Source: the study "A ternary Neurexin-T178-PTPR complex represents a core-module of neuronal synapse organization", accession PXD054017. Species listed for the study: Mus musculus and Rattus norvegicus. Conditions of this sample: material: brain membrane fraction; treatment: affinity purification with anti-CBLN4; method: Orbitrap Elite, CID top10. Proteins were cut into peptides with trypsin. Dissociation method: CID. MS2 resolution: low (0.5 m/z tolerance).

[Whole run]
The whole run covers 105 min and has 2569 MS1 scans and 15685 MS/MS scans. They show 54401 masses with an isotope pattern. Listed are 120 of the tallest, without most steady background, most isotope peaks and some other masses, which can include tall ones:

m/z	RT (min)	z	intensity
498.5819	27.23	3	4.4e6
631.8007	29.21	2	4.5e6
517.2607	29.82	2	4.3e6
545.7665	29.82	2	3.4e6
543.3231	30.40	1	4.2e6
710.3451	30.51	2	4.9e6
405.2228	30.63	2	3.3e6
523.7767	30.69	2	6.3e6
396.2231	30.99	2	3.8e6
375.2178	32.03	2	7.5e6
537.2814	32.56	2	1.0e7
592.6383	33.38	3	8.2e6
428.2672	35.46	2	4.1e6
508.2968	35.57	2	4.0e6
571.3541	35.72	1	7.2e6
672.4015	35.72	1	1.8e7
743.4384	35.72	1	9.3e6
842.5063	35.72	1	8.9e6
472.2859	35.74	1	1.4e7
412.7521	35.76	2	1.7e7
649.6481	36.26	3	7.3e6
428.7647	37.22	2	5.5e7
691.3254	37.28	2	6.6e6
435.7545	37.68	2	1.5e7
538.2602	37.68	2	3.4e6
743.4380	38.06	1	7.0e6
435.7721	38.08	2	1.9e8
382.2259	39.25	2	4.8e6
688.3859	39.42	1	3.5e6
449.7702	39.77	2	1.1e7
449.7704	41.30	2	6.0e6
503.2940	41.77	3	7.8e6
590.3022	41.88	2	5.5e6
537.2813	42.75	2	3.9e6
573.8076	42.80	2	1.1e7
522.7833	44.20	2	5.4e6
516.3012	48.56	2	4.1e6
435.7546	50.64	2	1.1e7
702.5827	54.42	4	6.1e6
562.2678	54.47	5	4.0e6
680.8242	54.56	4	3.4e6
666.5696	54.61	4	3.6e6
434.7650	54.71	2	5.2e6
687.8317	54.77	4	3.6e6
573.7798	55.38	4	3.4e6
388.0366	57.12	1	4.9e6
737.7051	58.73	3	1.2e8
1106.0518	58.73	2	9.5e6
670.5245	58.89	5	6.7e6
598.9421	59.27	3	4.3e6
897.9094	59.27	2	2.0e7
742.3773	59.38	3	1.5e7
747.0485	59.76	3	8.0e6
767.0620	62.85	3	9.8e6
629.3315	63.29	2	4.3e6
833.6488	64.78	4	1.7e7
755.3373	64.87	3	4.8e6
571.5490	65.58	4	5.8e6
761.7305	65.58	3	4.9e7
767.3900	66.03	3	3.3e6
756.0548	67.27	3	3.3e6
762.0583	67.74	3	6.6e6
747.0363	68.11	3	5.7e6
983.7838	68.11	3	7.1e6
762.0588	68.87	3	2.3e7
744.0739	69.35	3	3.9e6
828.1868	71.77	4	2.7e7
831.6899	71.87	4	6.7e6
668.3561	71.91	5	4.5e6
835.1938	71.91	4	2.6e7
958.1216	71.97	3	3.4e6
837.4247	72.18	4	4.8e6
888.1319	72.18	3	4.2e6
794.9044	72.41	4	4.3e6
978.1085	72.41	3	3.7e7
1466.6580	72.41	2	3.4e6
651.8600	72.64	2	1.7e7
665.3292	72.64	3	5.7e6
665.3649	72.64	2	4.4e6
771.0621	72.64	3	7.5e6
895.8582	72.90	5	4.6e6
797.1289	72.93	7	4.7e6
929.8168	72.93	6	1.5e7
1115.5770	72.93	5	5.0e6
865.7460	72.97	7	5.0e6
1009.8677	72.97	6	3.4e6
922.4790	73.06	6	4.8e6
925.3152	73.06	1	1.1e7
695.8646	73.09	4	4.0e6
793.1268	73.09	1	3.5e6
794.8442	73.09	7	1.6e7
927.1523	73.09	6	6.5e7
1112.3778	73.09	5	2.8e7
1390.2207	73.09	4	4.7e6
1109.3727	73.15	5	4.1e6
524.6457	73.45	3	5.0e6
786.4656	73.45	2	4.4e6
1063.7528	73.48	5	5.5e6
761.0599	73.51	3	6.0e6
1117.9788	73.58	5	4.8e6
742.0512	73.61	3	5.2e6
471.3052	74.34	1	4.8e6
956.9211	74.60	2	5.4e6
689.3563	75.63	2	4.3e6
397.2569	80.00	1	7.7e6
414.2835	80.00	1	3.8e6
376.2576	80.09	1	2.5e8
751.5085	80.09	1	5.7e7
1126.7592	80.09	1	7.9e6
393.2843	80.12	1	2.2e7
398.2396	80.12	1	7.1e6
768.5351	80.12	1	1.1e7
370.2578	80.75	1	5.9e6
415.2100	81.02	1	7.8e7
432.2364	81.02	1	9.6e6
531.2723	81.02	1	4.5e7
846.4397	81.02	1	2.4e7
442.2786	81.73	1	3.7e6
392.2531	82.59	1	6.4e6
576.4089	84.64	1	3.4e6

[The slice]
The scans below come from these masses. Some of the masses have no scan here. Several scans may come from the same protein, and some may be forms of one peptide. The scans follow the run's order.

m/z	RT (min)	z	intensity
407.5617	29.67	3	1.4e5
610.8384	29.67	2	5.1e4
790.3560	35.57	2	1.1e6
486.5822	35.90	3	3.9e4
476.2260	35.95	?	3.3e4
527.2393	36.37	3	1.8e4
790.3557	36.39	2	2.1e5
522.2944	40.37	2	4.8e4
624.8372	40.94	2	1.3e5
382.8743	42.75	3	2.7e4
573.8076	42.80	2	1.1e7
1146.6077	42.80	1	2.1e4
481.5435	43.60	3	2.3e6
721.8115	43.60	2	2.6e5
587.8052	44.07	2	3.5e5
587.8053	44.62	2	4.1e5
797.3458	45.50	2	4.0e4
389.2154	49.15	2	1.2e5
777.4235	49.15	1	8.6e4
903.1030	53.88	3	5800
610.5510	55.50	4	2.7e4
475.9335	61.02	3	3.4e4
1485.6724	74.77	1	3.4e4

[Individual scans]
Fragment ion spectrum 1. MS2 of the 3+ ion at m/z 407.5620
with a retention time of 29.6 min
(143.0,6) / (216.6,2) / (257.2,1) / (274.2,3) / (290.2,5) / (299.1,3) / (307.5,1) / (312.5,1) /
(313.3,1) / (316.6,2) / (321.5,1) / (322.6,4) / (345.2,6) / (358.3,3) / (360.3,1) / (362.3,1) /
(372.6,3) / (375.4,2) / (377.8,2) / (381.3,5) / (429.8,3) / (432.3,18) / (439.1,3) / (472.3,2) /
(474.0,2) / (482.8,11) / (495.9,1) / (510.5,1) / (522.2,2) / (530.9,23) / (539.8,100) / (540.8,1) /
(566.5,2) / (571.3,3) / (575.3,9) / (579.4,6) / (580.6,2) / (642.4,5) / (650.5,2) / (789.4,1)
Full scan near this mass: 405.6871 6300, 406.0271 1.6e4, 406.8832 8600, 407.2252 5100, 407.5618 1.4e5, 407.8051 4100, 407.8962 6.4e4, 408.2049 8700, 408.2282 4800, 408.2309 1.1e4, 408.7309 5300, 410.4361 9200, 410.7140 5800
Best candidate: AANSKVAFSAVR (almost certain)
Assigned peaks: b2 (143.0) | y2 (274.2) | y5^2 (290.2) | y3 (345.2) | b9-18^2 (429.8) | y4 (432.3) | y9^2 (482.8) | y10-18^2 (530.9) | y10^2 (539.8) | b6 (571.3) | y11^2 (575.3) | y5 (579.4) | b7 (642.4) | b8 (789.4)

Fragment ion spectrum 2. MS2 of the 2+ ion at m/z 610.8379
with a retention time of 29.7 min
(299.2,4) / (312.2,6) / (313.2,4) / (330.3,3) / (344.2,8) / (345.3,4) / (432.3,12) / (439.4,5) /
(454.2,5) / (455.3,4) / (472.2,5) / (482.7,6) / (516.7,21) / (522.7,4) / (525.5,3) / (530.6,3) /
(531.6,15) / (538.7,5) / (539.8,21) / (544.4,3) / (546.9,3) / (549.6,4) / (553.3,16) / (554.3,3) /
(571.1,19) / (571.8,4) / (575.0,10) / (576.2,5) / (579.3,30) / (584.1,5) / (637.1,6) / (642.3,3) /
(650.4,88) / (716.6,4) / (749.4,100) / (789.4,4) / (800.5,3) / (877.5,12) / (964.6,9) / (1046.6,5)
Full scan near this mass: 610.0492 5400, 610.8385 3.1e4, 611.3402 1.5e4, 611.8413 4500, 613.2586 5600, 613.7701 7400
Same neutral mass as scan 1, in a different charge state and at about the same time. The peaks in common include scan 1's b7, b8, y4, y5 and y10^2.
Best candidate: AANSKVAFSAVR (almost certain)
Assigned peaks: b4 (344.2) | y4 (432.3) | y8^2 (439.4) | b5-18 (454.2) | b5 (472.2) | y10^2 (539.8) | b6-18 (553.3) | y5 (579.3) | b7 (642.3) | y6 (650.4) | y7 (749.4) | b8 (789.4) | y8 (877.5) | y9 (964.6) | b11 (1046.6)

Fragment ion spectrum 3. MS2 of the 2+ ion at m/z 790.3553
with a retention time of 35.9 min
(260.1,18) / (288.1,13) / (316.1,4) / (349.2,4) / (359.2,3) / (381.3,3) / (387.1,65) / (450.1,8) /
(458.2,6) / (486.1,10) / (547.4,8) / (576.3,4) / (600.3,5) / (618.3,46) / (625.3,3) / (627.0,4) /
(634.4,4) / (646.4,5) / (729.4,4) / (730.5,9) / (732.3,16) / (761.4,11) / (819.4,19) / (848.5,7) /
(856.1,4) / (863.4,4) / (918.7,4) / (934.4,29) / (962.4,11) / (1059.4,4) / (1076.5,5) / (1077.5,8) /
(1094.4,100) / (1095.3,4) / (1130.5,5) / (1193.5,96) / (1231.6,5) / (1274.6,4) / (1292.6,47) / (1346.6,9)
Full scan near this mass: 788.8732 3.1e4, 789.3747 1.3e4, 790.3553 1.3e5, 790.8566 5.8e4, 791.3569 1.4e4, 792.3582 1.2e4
Best candidate: C(pam)LVVC(cam)DSNPATDSK (more likely than not)
Assigned peaks: a2 (260.1) | b2 (288.1) | y3 (349.2) | a3 (359.2) | b3 (387.1) | y4 (450.1) | a4 (458.2) | b4 (486.1) | y6-18 (600.3) | y6 (618.3) | b5 (646.4) | y7 (732.3) | b6 (761.4) | y8 (819.4) | b7 (848.5) | y9 (934.4) | b8 (962.4) | b9 (1059.4) | y10-18 (1076.5) | y10-17 (1077.5) | y10 (1094.4) | y10 M+1 (1095.3) | b10 (1130.5) | y11 (1193.5) | b11 (1231.6) | y12-18 (1274.6) | y12 (1292.6) | b12 (1346.6)

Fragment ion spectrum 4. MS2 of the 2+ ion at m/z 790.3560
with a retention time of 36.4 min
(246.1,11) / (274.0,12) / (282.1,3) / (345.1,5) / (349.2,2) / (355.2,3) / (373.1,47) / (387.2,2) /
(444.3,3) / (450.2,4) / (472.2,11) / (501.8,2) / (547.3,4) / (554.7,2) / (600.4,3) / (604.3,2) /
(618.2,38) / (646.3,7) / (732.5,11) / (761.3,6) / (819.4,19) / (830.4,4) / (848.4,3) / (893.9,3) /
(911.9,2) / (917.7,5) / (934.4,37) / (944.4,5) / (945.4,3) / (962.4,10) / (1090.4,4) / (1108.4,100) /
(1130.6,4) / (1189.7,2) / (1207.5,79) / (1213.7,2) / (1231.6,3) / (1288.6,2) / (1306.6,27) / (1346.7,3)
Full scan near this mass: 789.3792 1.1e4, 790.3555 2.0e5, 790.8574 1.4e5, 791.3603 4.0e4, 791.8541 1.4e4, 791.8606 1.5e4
Best candidate: C(cam)LVVC(pam)DSNPATDSK (highly likely)
Assigned peaks: a2 (246.1) | b2 (274.0) | a3 (345.1) | y3 (349.2) | b3-18 (355.2) | b3 (373.1) | a4 (444.3) | y4 (450.2) | b4 (472.2) | y10^2 (554.7) | y6-18 (600.4) | y11^2 (604.3) | y6 (618.2) | b5 (646.3) | y7 (732.5) | b6 (761.3) | y8 (819.4) | b7-18 (830.4) | b7 (848.4) | y9 (934.4) | b8-18 (944.4) | b8 (962.4) | y10-18 (1090.4) | y10 (1108.4) | b10 (1130.6) | y11 (1207.5) | b11-18 (1213.7) | b11 (1231.6) | y12-18 (1288.6) | y12 (1306.6) | b12 (1346.7)

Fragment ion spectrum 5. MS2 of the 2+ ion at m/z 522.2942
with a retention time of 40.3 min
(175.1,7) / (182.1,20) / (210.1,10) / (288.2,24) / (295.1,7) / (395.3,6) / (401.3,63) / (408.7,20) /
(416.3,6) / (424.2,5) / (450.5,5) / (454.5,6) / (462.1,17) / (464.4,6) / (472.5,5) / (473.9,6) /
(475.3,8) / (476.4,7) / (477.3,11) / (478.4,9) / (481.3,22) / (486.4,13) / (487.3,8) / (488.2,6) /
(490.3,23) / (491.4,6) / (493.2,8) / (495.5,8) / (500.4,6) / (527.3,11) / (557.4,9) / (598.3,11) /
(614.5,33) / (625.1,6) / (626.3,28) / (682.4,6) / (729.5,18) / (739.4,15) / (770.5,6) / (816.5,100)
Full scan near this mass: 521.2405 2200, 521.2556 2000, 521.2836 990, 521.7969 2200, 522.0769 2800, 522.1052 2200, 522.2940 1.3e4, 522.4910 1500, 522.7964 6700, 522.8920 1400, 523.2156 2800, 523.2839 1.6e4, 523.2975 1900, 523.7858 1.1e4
Best candidate: QVSS(fo)GGVLLR (highly likely)
Assigned peaks: y1 (175.1) | b2-18 (210.1) | y2 (288.2) | y3 (401.3) | y8^2 (408.7) | y4 (500.4) | b6-17 (527.3) | y5 (557.4) | y6 (614.5) | b7-17 (626.3) | y7 (729.5) | b8-17 (739.4) | y8 (816.5)

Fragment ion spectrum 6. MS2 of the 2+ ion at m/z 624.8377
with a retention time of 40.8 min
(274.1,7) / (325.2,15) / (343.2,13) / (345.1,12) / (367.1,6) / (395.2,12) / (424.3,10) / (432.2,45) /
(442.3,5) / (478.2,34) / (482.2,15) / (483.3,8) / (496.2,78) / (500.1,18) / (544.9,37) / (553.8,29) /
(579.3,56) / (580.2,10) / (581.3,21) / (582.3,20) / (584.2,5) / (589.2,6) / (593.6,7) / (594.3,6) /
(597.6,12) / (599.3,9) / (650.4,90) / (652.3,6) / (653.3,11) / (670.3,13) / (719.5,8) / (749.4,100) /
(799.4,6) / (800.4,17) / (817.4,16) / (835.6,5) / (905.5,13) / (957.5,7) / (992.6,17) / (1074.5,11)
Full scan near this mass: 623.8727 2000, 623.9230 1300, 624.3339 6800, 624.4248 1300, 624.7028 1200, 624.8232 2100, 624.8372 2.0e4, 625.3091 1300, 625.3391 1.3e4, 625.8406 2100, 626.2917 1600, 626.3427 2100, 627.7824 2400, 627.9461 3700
Relative to scan 1, this peptide measures about 28.00 Da heavier. Shared peaks include scan 1's y2, y3, y4 and y5. Moved by the same mass, divided by the ion's charge: scan 1's b6 to 599.3, b7 to 670.3, b8 to 817.4, y10^2 to 553.8, y11^2 to 589.2.
Best candidate: AANSK(fo)VAFSAVR (highly likely)
Assigned peaks: y2 (274.1) | y3 (345.1) | y4 (432.2) | b5-18 (482.2) | b5 (500.1) | y10-18^2 (544.9) | y10^2 (553.8) | y5 (579.3) | y5 M+1 (580.2) | b6-18 (581.3) | y11^2 (589.2) | b6 (599.3) | y6 (650.4) | b7-18 (652.3) | b7-17 (653.3) | b7 (670.3) | y7 (749.4) | b8-18 (799.4) | b8-17 (800.4) | b8 (817.4) | y8 (905.5) | b10-18 (957.5) | y9 (992.6) | b11 (1074.5)

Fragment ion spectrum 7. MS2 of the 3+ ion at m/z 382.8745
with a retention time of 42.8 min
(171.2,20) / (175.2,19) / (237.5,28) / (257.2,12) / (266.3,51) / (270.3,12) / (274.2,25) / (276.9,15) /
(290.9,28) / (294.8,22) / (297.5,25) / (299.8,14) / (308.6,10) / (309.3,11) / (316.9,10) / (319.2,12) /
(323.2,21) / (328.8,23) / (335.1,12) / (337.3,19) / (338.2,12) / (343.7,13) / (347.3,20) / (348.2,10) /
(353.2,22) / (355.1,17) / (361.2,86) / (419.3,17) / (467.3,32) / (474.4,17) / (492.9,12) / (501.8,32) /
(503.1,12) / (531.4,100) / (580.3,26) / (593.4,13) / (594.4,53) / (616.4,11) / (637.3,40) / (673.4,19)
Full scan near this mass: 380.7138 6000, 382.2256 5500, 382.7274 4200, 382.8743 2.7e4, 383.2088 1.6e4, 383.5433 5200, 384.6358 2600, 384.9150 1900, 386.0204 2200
Best candidate: GSSSSPLGISVR (almost certain)
Assigned peaks: y1 (175.2) | y5^2 (266.3) | y2 (274.2) | b4 (319.2) | b8^2 (337.3) | y3 (361.2) | y4 (474.4) | y10^2 (501.8) | b6 (503.1) | y5 (531.4) | b7 (616.4) | b8 (673.4)

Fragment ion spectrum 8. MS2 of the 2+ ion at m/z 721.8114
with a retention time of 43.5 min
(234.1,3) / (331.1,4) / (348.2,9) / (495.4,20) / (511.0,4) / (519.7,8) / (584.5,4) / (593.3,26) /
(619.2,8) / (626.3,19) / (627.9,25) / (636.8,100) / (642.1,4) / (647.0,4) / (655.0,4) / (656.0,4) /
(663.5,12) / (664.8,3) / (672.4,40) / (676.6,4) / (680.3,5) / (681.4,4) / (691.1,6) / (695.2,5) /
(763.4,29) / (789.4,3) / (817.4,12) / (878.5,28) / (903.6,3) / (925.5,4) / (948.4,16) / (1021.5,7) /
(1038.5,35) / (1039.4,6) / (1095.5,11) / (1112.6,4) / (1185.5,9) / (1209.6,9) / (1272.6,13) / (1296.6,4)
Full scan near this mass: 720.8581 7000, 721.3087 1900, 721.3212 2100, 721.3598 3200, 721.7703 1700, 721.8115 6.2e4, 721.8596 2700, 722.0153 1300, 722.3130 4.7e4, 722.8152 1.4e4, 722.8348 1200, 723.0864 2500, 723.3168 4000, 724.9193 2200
Best candidate: VASFC(cam)DHMFNSK (almost certain)
Assigned peaks: y2 (234.1) | y3 (348.2) | y4 (495.4) | y8-18^2 (511.0) | y8^2 (519.7) | y9-18^2 (584.5) | y9^2 (593.3) | y5 (626.3) | y10-18^2 (627.9) | y10^2 (636.8) | y11-18^2 (663.5) | y11^2 (672.4) | b6 (680.3) | y6 (763.4) | a7 (789.4) | b7 (817.4) | y7 (878.5) | b8 (948.4) | y8-17 (1021.5) | y8 (1038.5) | y8 M+1 (1039.4) | b9 (1095.5) | y9 (1185.5) | b10 (1209.6) | y10 (1272.6) | b11 (1296.6)

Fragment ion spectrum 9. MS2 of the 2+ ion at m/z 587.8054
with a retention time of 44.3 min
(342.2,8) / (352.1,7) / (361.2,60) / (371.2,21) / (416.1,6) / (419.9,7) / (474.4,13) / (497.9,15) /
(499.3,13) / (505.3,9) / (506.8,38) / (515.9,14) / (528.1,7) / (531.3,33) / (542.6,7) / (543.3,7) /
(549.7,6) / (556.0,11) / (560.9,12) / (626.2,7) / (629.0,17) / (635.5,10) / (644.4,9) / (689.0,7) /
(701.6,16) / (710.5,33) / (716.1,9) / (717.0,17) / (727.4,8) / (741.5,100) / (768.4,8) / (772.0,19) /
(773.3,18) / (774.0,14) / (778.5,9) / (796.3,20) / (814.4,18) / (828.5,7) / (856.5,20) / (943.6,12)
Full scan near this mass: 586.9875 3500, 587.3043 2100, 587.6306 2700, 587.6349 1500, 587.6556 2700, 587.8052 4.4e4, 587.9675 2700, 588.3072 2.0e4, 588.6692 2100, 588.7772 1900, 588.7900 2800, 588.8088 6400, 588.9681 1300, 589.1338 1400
Best candidate: GSSSS(fo)PLGISVR (about even) / GSSS(fo)SPLGISVR (less likely) / GSS(fo)SSPLGISVR (less likely)
Assigned peaks under the best match: y3 (361.2) | y7^2 (371.2) | b5-18 (416.1) | y8-18^2 (419.9) | y4 (474.4) | y10^2 (515.9) | y5 (531.3) | b7 (644.4) | y7 (741.5) | b9 (814.4) | y8 (856.5) | y9 (943.6)

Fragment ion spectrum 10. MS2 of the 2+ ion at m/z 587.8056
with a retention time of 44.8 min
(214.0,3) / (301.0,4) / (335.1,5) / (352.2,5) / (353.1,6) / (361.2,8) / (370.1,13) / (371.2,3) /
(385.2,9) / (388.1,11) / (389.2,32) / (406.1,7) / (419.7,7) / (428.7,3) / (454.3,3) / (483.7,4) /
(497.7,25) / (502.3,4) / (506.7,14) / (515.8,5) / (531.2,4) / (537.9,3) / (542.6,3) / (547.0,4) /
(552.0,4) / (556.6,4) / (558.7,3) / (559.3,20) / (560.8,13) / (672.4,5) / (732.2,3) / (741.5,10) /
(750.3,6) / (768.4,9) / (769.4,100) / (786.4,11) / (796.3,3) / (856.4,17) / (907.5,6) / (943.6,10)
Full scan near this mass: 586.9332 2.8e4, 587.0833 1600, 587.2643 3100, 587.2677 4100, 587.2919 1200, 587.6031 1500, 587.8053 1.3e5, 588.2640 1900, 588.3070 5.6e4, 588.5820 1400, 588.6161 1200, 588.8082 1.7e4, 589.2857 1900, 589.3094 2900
Relative to scan 7, this peptide measures about 27.99 Da heavier. Shifted by that mass, divided by the ion's charge: scan 7's y3 to 389.2, y4 to 502.3, y5 to 559.3, y10^2 to 515.8.
Best candidate: GSSSSPLGIS(fo)VR (highly likely)
Assigned peaks: b3-18 (214.0) | b4-18 (301.0) | y7^2 (385.2) | b5-18 (388.1) | y3 (389.2) | b5 (406.1) | y8^2 (428.7) | y4 (502.3) | y10-18^2 (506.7) | y10^2 (515.8) | y5 (559.3) | y6 (672.4) | b9-18 (768.4) | y7 (769.4) | b9 (786.4) | y8 (856.4) | y9 (943.6)

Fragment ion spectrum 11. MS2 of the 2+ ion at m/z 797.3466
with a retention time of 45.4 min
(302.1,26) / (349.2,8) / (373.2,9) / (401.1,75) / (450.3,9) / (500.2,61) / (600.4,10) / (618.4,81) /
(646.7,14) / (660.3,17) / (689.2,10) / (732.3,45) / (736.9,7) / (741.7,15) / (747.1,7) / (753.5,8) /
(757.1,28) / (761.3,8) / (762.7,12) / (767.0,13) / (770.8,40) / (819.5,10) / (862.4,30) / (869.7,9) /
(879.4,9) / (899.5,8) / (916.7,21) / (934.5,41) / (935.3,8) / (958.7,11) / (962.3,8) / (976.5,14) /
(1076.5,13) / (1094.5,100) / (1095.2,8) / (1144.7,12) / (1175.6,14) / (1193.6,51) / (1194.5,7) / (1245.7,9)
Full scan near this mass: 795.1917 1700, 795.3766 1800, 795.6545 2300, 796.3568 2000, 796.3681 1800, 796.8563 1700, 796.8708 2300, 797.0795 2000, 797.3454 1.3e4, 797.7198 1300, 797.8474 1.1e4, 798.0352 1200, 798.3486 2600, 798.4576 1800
Relative to scan 4, the neutral mass is about 13.98 Da heavier. Shared peaks include that scan's y3, y4, y6, y7, y8 and y9. Moved by the same mass: scan 4's b5 to 660.3, b7 to 862.4, b8 to 976.5, b11 to 1245.7.
Best candidate: (fo)-C(cam)LVVC(cam)DSNPATDSK (highly likely)
Assigned peaks: b2 (302.1) | y3 (349.2) | a3 (373.2) | b3 (401.1) | y4 (450.3) | b4 (500.2) | y6-18 (600.4) | y6 (618.4) | b5 (660.3) | y7 (732.3) | y8 (819.5) | b7 (862.4) | y9 (934.5) | y9 M+1 (935.3) | b8 (976.5) | y10-18 (1076.5) | y10 (1094.5) | y11-18 (1175.6) | y11 (1193.6) | y11 M+1 (1194.5) | b11 (1245.7)

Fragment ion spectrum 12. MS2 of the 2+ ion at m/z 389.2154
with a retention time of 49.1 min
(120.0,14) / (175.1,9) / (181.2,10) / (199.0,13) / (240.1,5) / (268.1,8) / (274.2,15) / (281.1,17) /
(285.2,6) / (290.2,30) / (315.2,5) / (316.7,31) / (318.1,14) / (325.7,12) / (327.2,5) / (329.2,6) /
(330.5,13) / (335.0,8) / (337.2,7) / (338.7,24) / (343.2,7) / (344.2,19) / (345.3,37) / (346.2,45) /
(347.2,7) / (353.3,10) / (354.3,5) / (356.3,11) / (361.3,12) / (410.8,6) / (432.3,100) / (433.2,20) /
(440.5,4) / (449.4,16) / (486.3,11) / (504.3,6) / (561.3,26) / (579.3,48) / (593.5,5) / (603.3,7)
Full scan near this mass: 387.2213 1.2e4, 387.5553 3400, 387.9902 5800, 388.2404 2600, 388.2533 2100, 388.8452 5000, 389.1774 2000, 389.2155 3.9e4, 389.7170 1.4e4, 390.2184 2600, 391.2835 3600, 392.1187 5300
Against scan 6, the neutral mass is about 471.24 Da lighter. The peaks in common include scan 6's y2, y3, y4 and y5. Moved by the same mass: scan 6's b7 to 199.0 (b2 here), b8 to 346.2 (b3 here), b11 to 603.3 (b6 here).
Best candidate: (fo)-VAFSAVR (highly likely)
Assigned peaks: imm(F) (120.0) | y1 (175.1) | b2-18 (181.2) | b2 (199.0) | y2 (274.2) | y5^2 (290.2) | y6-18^2 (316.7) | y6^2 (325.7) | y3-18 (327.2) | b3-17 (329.2) | y3 (345.3) | b3 (346.2) | y4 (432.3) | b5-18 (486.3) | b5 (504.3) | y5-18 (561.3) | y5 (579.3) | b6 (603.3)

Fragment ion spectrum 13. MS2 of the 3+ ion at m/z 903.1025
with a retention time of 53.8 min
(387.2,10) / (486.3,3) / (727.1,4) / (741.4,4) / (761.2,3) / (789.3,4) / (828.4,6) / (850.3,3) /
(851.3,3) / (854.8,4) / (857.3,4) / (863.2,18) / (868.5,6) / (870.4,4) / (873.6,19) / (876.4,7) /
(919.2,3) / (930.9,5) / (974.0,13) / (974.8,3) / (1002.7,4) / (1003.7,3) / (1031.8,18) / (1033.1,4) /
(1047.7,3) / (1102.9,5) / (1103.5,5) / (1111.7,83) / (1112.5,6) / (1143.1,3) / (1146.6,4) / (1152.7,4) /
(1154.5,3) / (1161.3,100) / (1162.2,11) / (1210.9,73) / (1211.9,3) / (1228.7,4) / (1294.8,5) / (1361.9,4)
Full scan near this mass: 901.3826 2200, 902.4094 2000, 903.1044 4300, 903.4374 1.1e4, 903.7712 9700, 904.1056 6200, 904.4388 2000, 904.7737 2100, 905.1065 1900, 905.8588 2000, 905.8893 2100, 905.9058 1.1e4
Best candidate: C(pam)LVVC(cam)DSNPATDSKGSSSSPLGISVR (more likely than not)
Assigned peaks: b3 (387.2) | b4 (486.3) | y7 (741.4) | b6 (761.2) | y16^2 (789.3) | y8 (828.4) | y18^2 (873.6) | y20^2 (974.0) | y21^2 (1031.8) | y22^2 (1111.7) | y12 (1146.6) | y23^2 (1161.3) | y24^2 (1210.9)

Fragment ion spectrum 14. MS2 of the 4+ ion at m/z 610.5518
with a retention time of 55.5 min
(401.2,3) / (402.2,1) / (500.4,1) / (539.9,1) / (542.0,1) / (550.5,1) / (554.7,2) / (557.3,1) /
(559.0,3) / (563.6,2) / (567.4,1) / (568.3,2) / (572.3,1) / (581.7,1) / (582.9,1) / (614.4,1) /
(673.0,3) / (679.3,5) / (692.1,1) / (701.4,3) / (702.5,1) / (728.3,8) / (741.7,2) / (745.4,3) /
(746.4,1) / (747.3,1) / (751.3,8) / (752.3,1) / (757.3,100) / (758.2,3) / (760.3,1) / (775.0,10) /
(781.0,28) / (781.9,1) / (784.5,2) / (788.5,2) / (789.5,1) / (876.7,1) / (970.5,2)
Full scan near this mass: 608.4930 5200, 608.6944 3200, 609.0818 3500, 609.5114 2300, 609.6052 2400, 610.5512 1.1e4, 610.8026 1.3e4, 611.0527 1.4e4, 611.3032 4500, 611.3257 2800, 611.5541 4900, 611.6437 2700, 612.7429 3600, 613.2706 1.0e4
Best candidate: VASFC(cam)DHMFNSKQVSSGGVLLR (almost certain)
Assigned peaks: y3 (401.2) | y3 M+1 (402.2) | y13^2 (673.0) | y18^3 (679.3) | y7 (701.4) | y7 M+1 (702.5) | y19^3 (728.3) | y20^3 (757.3) | y21-18^3 or y21-17^3 (775.0) | y21^3 (781.0) | y8 (788.5) | y8 M+1 (789.5)

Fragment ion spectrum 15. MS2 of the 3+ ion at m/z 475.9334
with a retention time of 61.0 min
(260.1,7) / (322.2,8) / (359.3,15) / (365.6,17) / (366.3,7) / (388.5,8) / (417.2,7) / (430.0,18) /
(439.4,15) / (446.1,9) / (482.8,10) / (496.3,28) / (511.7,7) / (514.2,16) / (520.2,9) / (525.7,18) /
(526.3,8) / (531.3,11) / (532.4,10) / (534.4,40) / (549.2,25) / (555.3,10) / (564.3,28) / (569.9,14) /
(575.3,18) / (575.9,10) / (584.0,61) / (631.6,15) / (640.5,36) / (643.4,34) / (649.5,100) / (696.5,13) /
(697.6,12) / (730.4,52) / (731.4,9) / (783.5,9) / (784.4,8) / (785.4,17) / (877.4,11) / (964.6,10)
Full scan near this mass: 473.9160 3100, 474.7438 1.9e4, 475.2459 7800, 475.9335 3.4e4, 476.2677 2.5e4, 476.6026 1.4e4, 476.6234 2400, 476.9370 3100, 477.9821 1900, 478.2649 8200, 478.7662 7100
Best candidate: KGIYSFSFHVIK (almost certain)
Assigned peaks: y2 (260.1) | y5^2 or y8^3 (322.2) | y3 (359.3) | y6^2 (365.6) | y7^2 (439.4) | y8^2 (482.8) | y4 (496.3) | b5-18 (531.3) | b9^2 (534.4) | b5 (549.2) | y9-18^2 (555.3) | y9^2 (564.3) | b10^2 (584.0) | b11^2 (640.5) | y5 (643.4) | y11^2 (649.5) | b6 (696.5) | y6 (730.4) | y6 M+1 (731.4) | b7 (783.5) | y7 (877.4) | y8 (964.6)

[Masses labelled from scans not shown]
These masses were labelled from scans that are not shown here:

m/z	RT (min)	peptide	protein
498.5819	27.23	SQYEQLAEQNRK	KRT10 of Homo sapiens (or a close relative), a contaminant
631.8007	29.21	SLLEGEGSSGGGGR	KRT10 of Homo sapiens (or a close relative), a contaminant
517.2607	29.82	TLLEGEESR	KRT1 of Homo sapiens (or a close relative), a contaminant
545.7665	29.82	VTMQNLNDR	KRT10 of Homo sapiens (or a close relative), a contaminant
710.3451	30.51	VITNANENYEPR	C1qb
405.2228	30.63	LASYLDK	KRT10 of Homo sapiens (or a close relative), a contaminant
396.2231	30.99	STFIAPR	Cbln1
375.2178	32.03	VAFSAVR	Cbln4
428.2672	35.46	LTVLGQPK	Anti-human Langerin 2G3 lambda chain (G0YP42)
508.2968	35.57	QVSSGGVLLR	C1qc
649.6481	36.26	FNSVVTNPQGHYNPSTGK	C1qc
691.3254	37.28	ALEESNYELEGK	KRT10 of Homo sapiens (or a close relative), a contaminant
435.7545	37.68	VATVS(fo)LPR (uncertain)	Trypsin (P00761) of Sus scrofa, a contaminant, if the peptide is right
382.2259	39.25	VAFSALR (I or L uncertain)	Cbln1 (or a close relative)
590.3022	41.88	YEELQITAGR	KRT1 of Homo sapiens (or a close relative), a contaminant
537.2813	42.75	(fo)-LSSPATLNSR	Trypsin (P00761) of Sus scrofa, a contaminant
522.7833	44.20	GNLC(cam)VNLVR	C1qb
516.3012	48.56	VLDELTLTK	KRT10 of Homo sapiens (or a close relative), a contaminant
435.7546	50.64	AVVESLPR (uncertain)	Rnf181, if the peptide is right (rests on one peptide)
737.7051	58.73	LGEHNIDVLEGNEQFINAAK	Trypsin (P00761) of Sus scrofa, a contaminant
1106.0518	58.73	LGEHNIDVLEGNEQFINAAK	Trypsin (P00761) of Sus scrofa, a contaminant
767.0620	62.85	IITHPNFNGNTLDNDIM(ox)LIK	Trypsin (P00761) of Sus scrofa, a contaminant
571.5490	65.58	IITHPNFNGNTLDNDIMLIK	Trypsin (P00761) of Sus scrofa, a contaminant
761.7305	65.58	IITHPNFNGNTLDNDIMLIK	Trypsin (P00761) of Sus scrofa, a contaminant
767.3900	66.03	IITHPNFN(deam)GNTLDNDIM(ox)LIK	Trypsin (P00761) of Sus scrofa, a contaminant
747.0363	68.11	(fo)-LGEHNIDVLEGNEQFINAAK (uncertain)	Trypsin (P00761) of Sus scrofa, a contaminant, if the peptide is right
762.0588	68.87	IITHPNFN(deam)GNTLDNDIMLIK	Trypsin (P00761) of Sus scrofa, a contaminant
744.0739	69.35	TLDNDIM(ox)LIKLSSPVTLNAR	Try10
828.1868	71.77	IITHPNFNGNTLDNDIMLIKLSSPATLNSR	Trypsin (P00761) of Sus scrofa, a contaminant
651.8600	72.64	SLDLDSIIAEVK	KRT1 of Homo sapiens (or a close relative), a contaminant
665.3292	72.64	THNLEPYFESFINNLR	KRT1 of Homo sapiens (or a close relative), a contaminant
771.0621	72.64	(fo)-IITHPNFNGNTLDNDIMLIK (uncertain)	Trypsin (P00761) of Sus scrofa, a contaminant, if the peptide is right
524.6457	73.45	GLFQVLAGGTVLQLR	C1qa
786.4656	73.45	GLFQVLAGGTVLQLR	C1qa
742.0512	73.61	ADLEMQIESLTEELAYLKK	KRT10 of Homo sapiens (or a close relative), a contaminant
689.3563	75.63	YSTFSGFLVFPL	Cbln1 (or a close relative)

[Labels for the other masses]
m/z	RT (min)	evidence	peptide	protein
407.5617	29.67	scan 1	AANSKVAFSAVR	Cbln4
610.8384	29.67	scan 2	AANSKVAFSAVR	Cbln4
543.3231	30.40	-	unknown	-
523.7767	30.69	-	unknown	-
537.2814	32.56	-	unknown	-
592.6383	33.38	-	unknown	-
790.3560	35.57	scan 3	C(pam)LVVC(cam)DSNPATDSK (uncertain)	Cbln4, if the peptide is right
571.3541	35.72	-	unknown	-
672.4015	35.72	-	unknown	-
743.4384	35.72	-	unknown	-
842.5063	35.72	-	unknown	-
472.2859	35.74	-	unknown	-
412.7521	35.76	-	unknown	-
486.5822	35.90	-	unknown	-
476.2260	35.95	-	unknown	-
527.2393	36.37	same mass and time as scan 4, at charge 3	C(cam)LVVC(pam)DSNPATDSK	Cbln4
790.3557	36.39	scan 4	C(cam)LVVC(pam)DSNPATDSK	Cbln4
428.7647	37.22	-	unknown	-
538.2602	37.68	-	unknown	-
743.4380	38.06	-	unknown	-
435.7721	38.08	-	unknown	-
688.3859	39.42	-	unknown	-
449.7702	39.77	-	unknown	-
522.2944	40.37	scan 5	QVSS(fo)GGVLLR	C1qc
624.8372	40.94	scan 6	AANSK(fo)VAFSAVR	Cbln4
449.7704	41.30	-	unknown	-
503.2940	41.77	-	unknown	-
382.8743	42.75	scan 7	GSSSSPLGISVR	Cbln4
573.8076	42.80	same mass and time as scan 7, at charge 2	GSSSSPLGISVR	Cbln4
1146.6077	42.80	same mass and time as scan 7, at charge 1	GSSSSPLGISVR	Cbln4
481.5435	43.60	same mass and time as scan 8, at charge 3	VASFC(cam)DHMFNSK	C1qc
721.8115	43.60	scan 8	VASFC(cam)DHMFNSK	C1qc
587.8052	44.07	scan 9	GSSSS(fo)PLGISVR (site uncertain)	Cbln4
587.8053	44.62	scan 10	GSSSSPLGIS(fo)VR	Cbln4
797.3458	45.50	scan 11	(fo)-C(cam)LVVC(cam)DSNPATDSK	Cbln4
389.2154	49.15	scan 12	(fo)-VAFSAVR	Cbln4
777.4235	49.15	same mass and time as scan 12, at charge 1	(fo)-VAFSAVR	Cbln4
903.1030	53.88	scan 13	C(pam)LVVC(cam)DSNPATDSKGSSSSPLGISVR (uncertain)	Cbln4, if the peptide is right
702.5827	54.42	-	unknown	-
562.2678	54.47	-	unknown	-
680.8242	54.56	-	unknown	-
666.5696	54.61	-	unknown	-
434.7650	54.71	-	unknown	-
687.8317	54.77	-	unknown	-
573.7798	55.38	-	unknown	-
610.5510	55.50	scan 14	VASFC(cam)DHMFNSKQVSSGGVLLR	C1qc
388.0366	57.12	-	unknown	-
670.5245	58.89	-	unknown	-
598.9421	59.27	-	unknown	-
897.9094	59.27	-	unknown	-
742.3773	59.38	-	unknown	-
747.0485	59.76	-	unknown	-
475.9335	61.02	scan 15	KGIYSFSFHVIK	Cbln4
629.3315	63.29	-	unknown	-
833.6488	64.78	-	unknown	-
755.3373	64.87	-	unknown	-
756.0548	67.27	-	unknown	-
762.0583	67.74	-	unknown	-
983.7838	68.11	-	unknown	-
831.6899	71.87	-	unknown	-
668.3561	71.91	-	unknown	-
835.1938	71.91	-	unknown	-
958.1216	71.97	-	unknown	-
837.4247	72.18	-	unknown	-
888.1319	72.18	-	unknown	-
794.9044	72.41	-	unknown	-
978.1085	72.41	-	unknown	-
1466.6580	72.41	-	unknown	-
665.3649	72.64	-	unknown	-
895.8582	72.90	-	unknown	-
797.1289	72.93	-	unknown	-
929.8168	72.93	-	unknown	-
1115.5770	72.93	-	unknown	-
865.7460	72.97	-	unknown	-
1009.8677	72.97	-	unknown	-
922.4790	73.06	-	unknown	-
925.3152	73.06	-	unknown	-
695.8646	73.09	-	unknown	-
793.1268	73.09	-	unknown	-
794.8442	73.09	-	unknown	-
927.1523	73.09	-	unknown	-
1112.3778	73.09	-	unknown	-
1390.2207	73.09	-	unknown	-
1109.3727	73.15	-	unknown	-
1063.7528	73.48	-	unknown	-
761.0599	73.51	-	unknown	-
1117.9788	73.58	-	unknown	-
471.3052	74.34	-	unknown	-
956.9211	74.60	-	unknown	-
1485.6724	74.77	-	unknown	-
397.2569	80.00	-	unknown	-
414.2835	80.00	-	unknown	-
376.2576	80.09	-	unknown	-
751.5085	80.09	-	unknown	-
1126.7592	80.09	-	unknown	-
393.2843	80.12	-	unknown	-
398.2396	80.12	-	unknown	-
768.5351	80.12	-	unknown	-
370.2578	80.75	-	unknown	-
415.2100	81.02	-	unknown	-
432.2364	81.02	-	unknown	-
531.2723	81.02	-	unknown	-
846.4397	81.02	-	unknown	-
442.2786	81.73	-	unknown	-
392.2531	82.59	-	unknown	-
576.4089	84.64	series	likely an ethoxylated polymer, one of a series with steps of C2H4O	-

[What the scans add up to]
- Scans 1, 2, 4, 6, 7, 9, 10, 11, 12 and 15: 5 peptides of Cerebellin-4 (Cbln4, Q8BME9). These scans cover residues 37-74 and 114-125 of its 198 residues. Scans 3 and 13 may belong here too.
- Scans 5, 8 and 14: 3 peptides of Complement C1q subcomponent subunit C (C1qc, Q02105). These scans cover residues 190-211 of its 246 residues.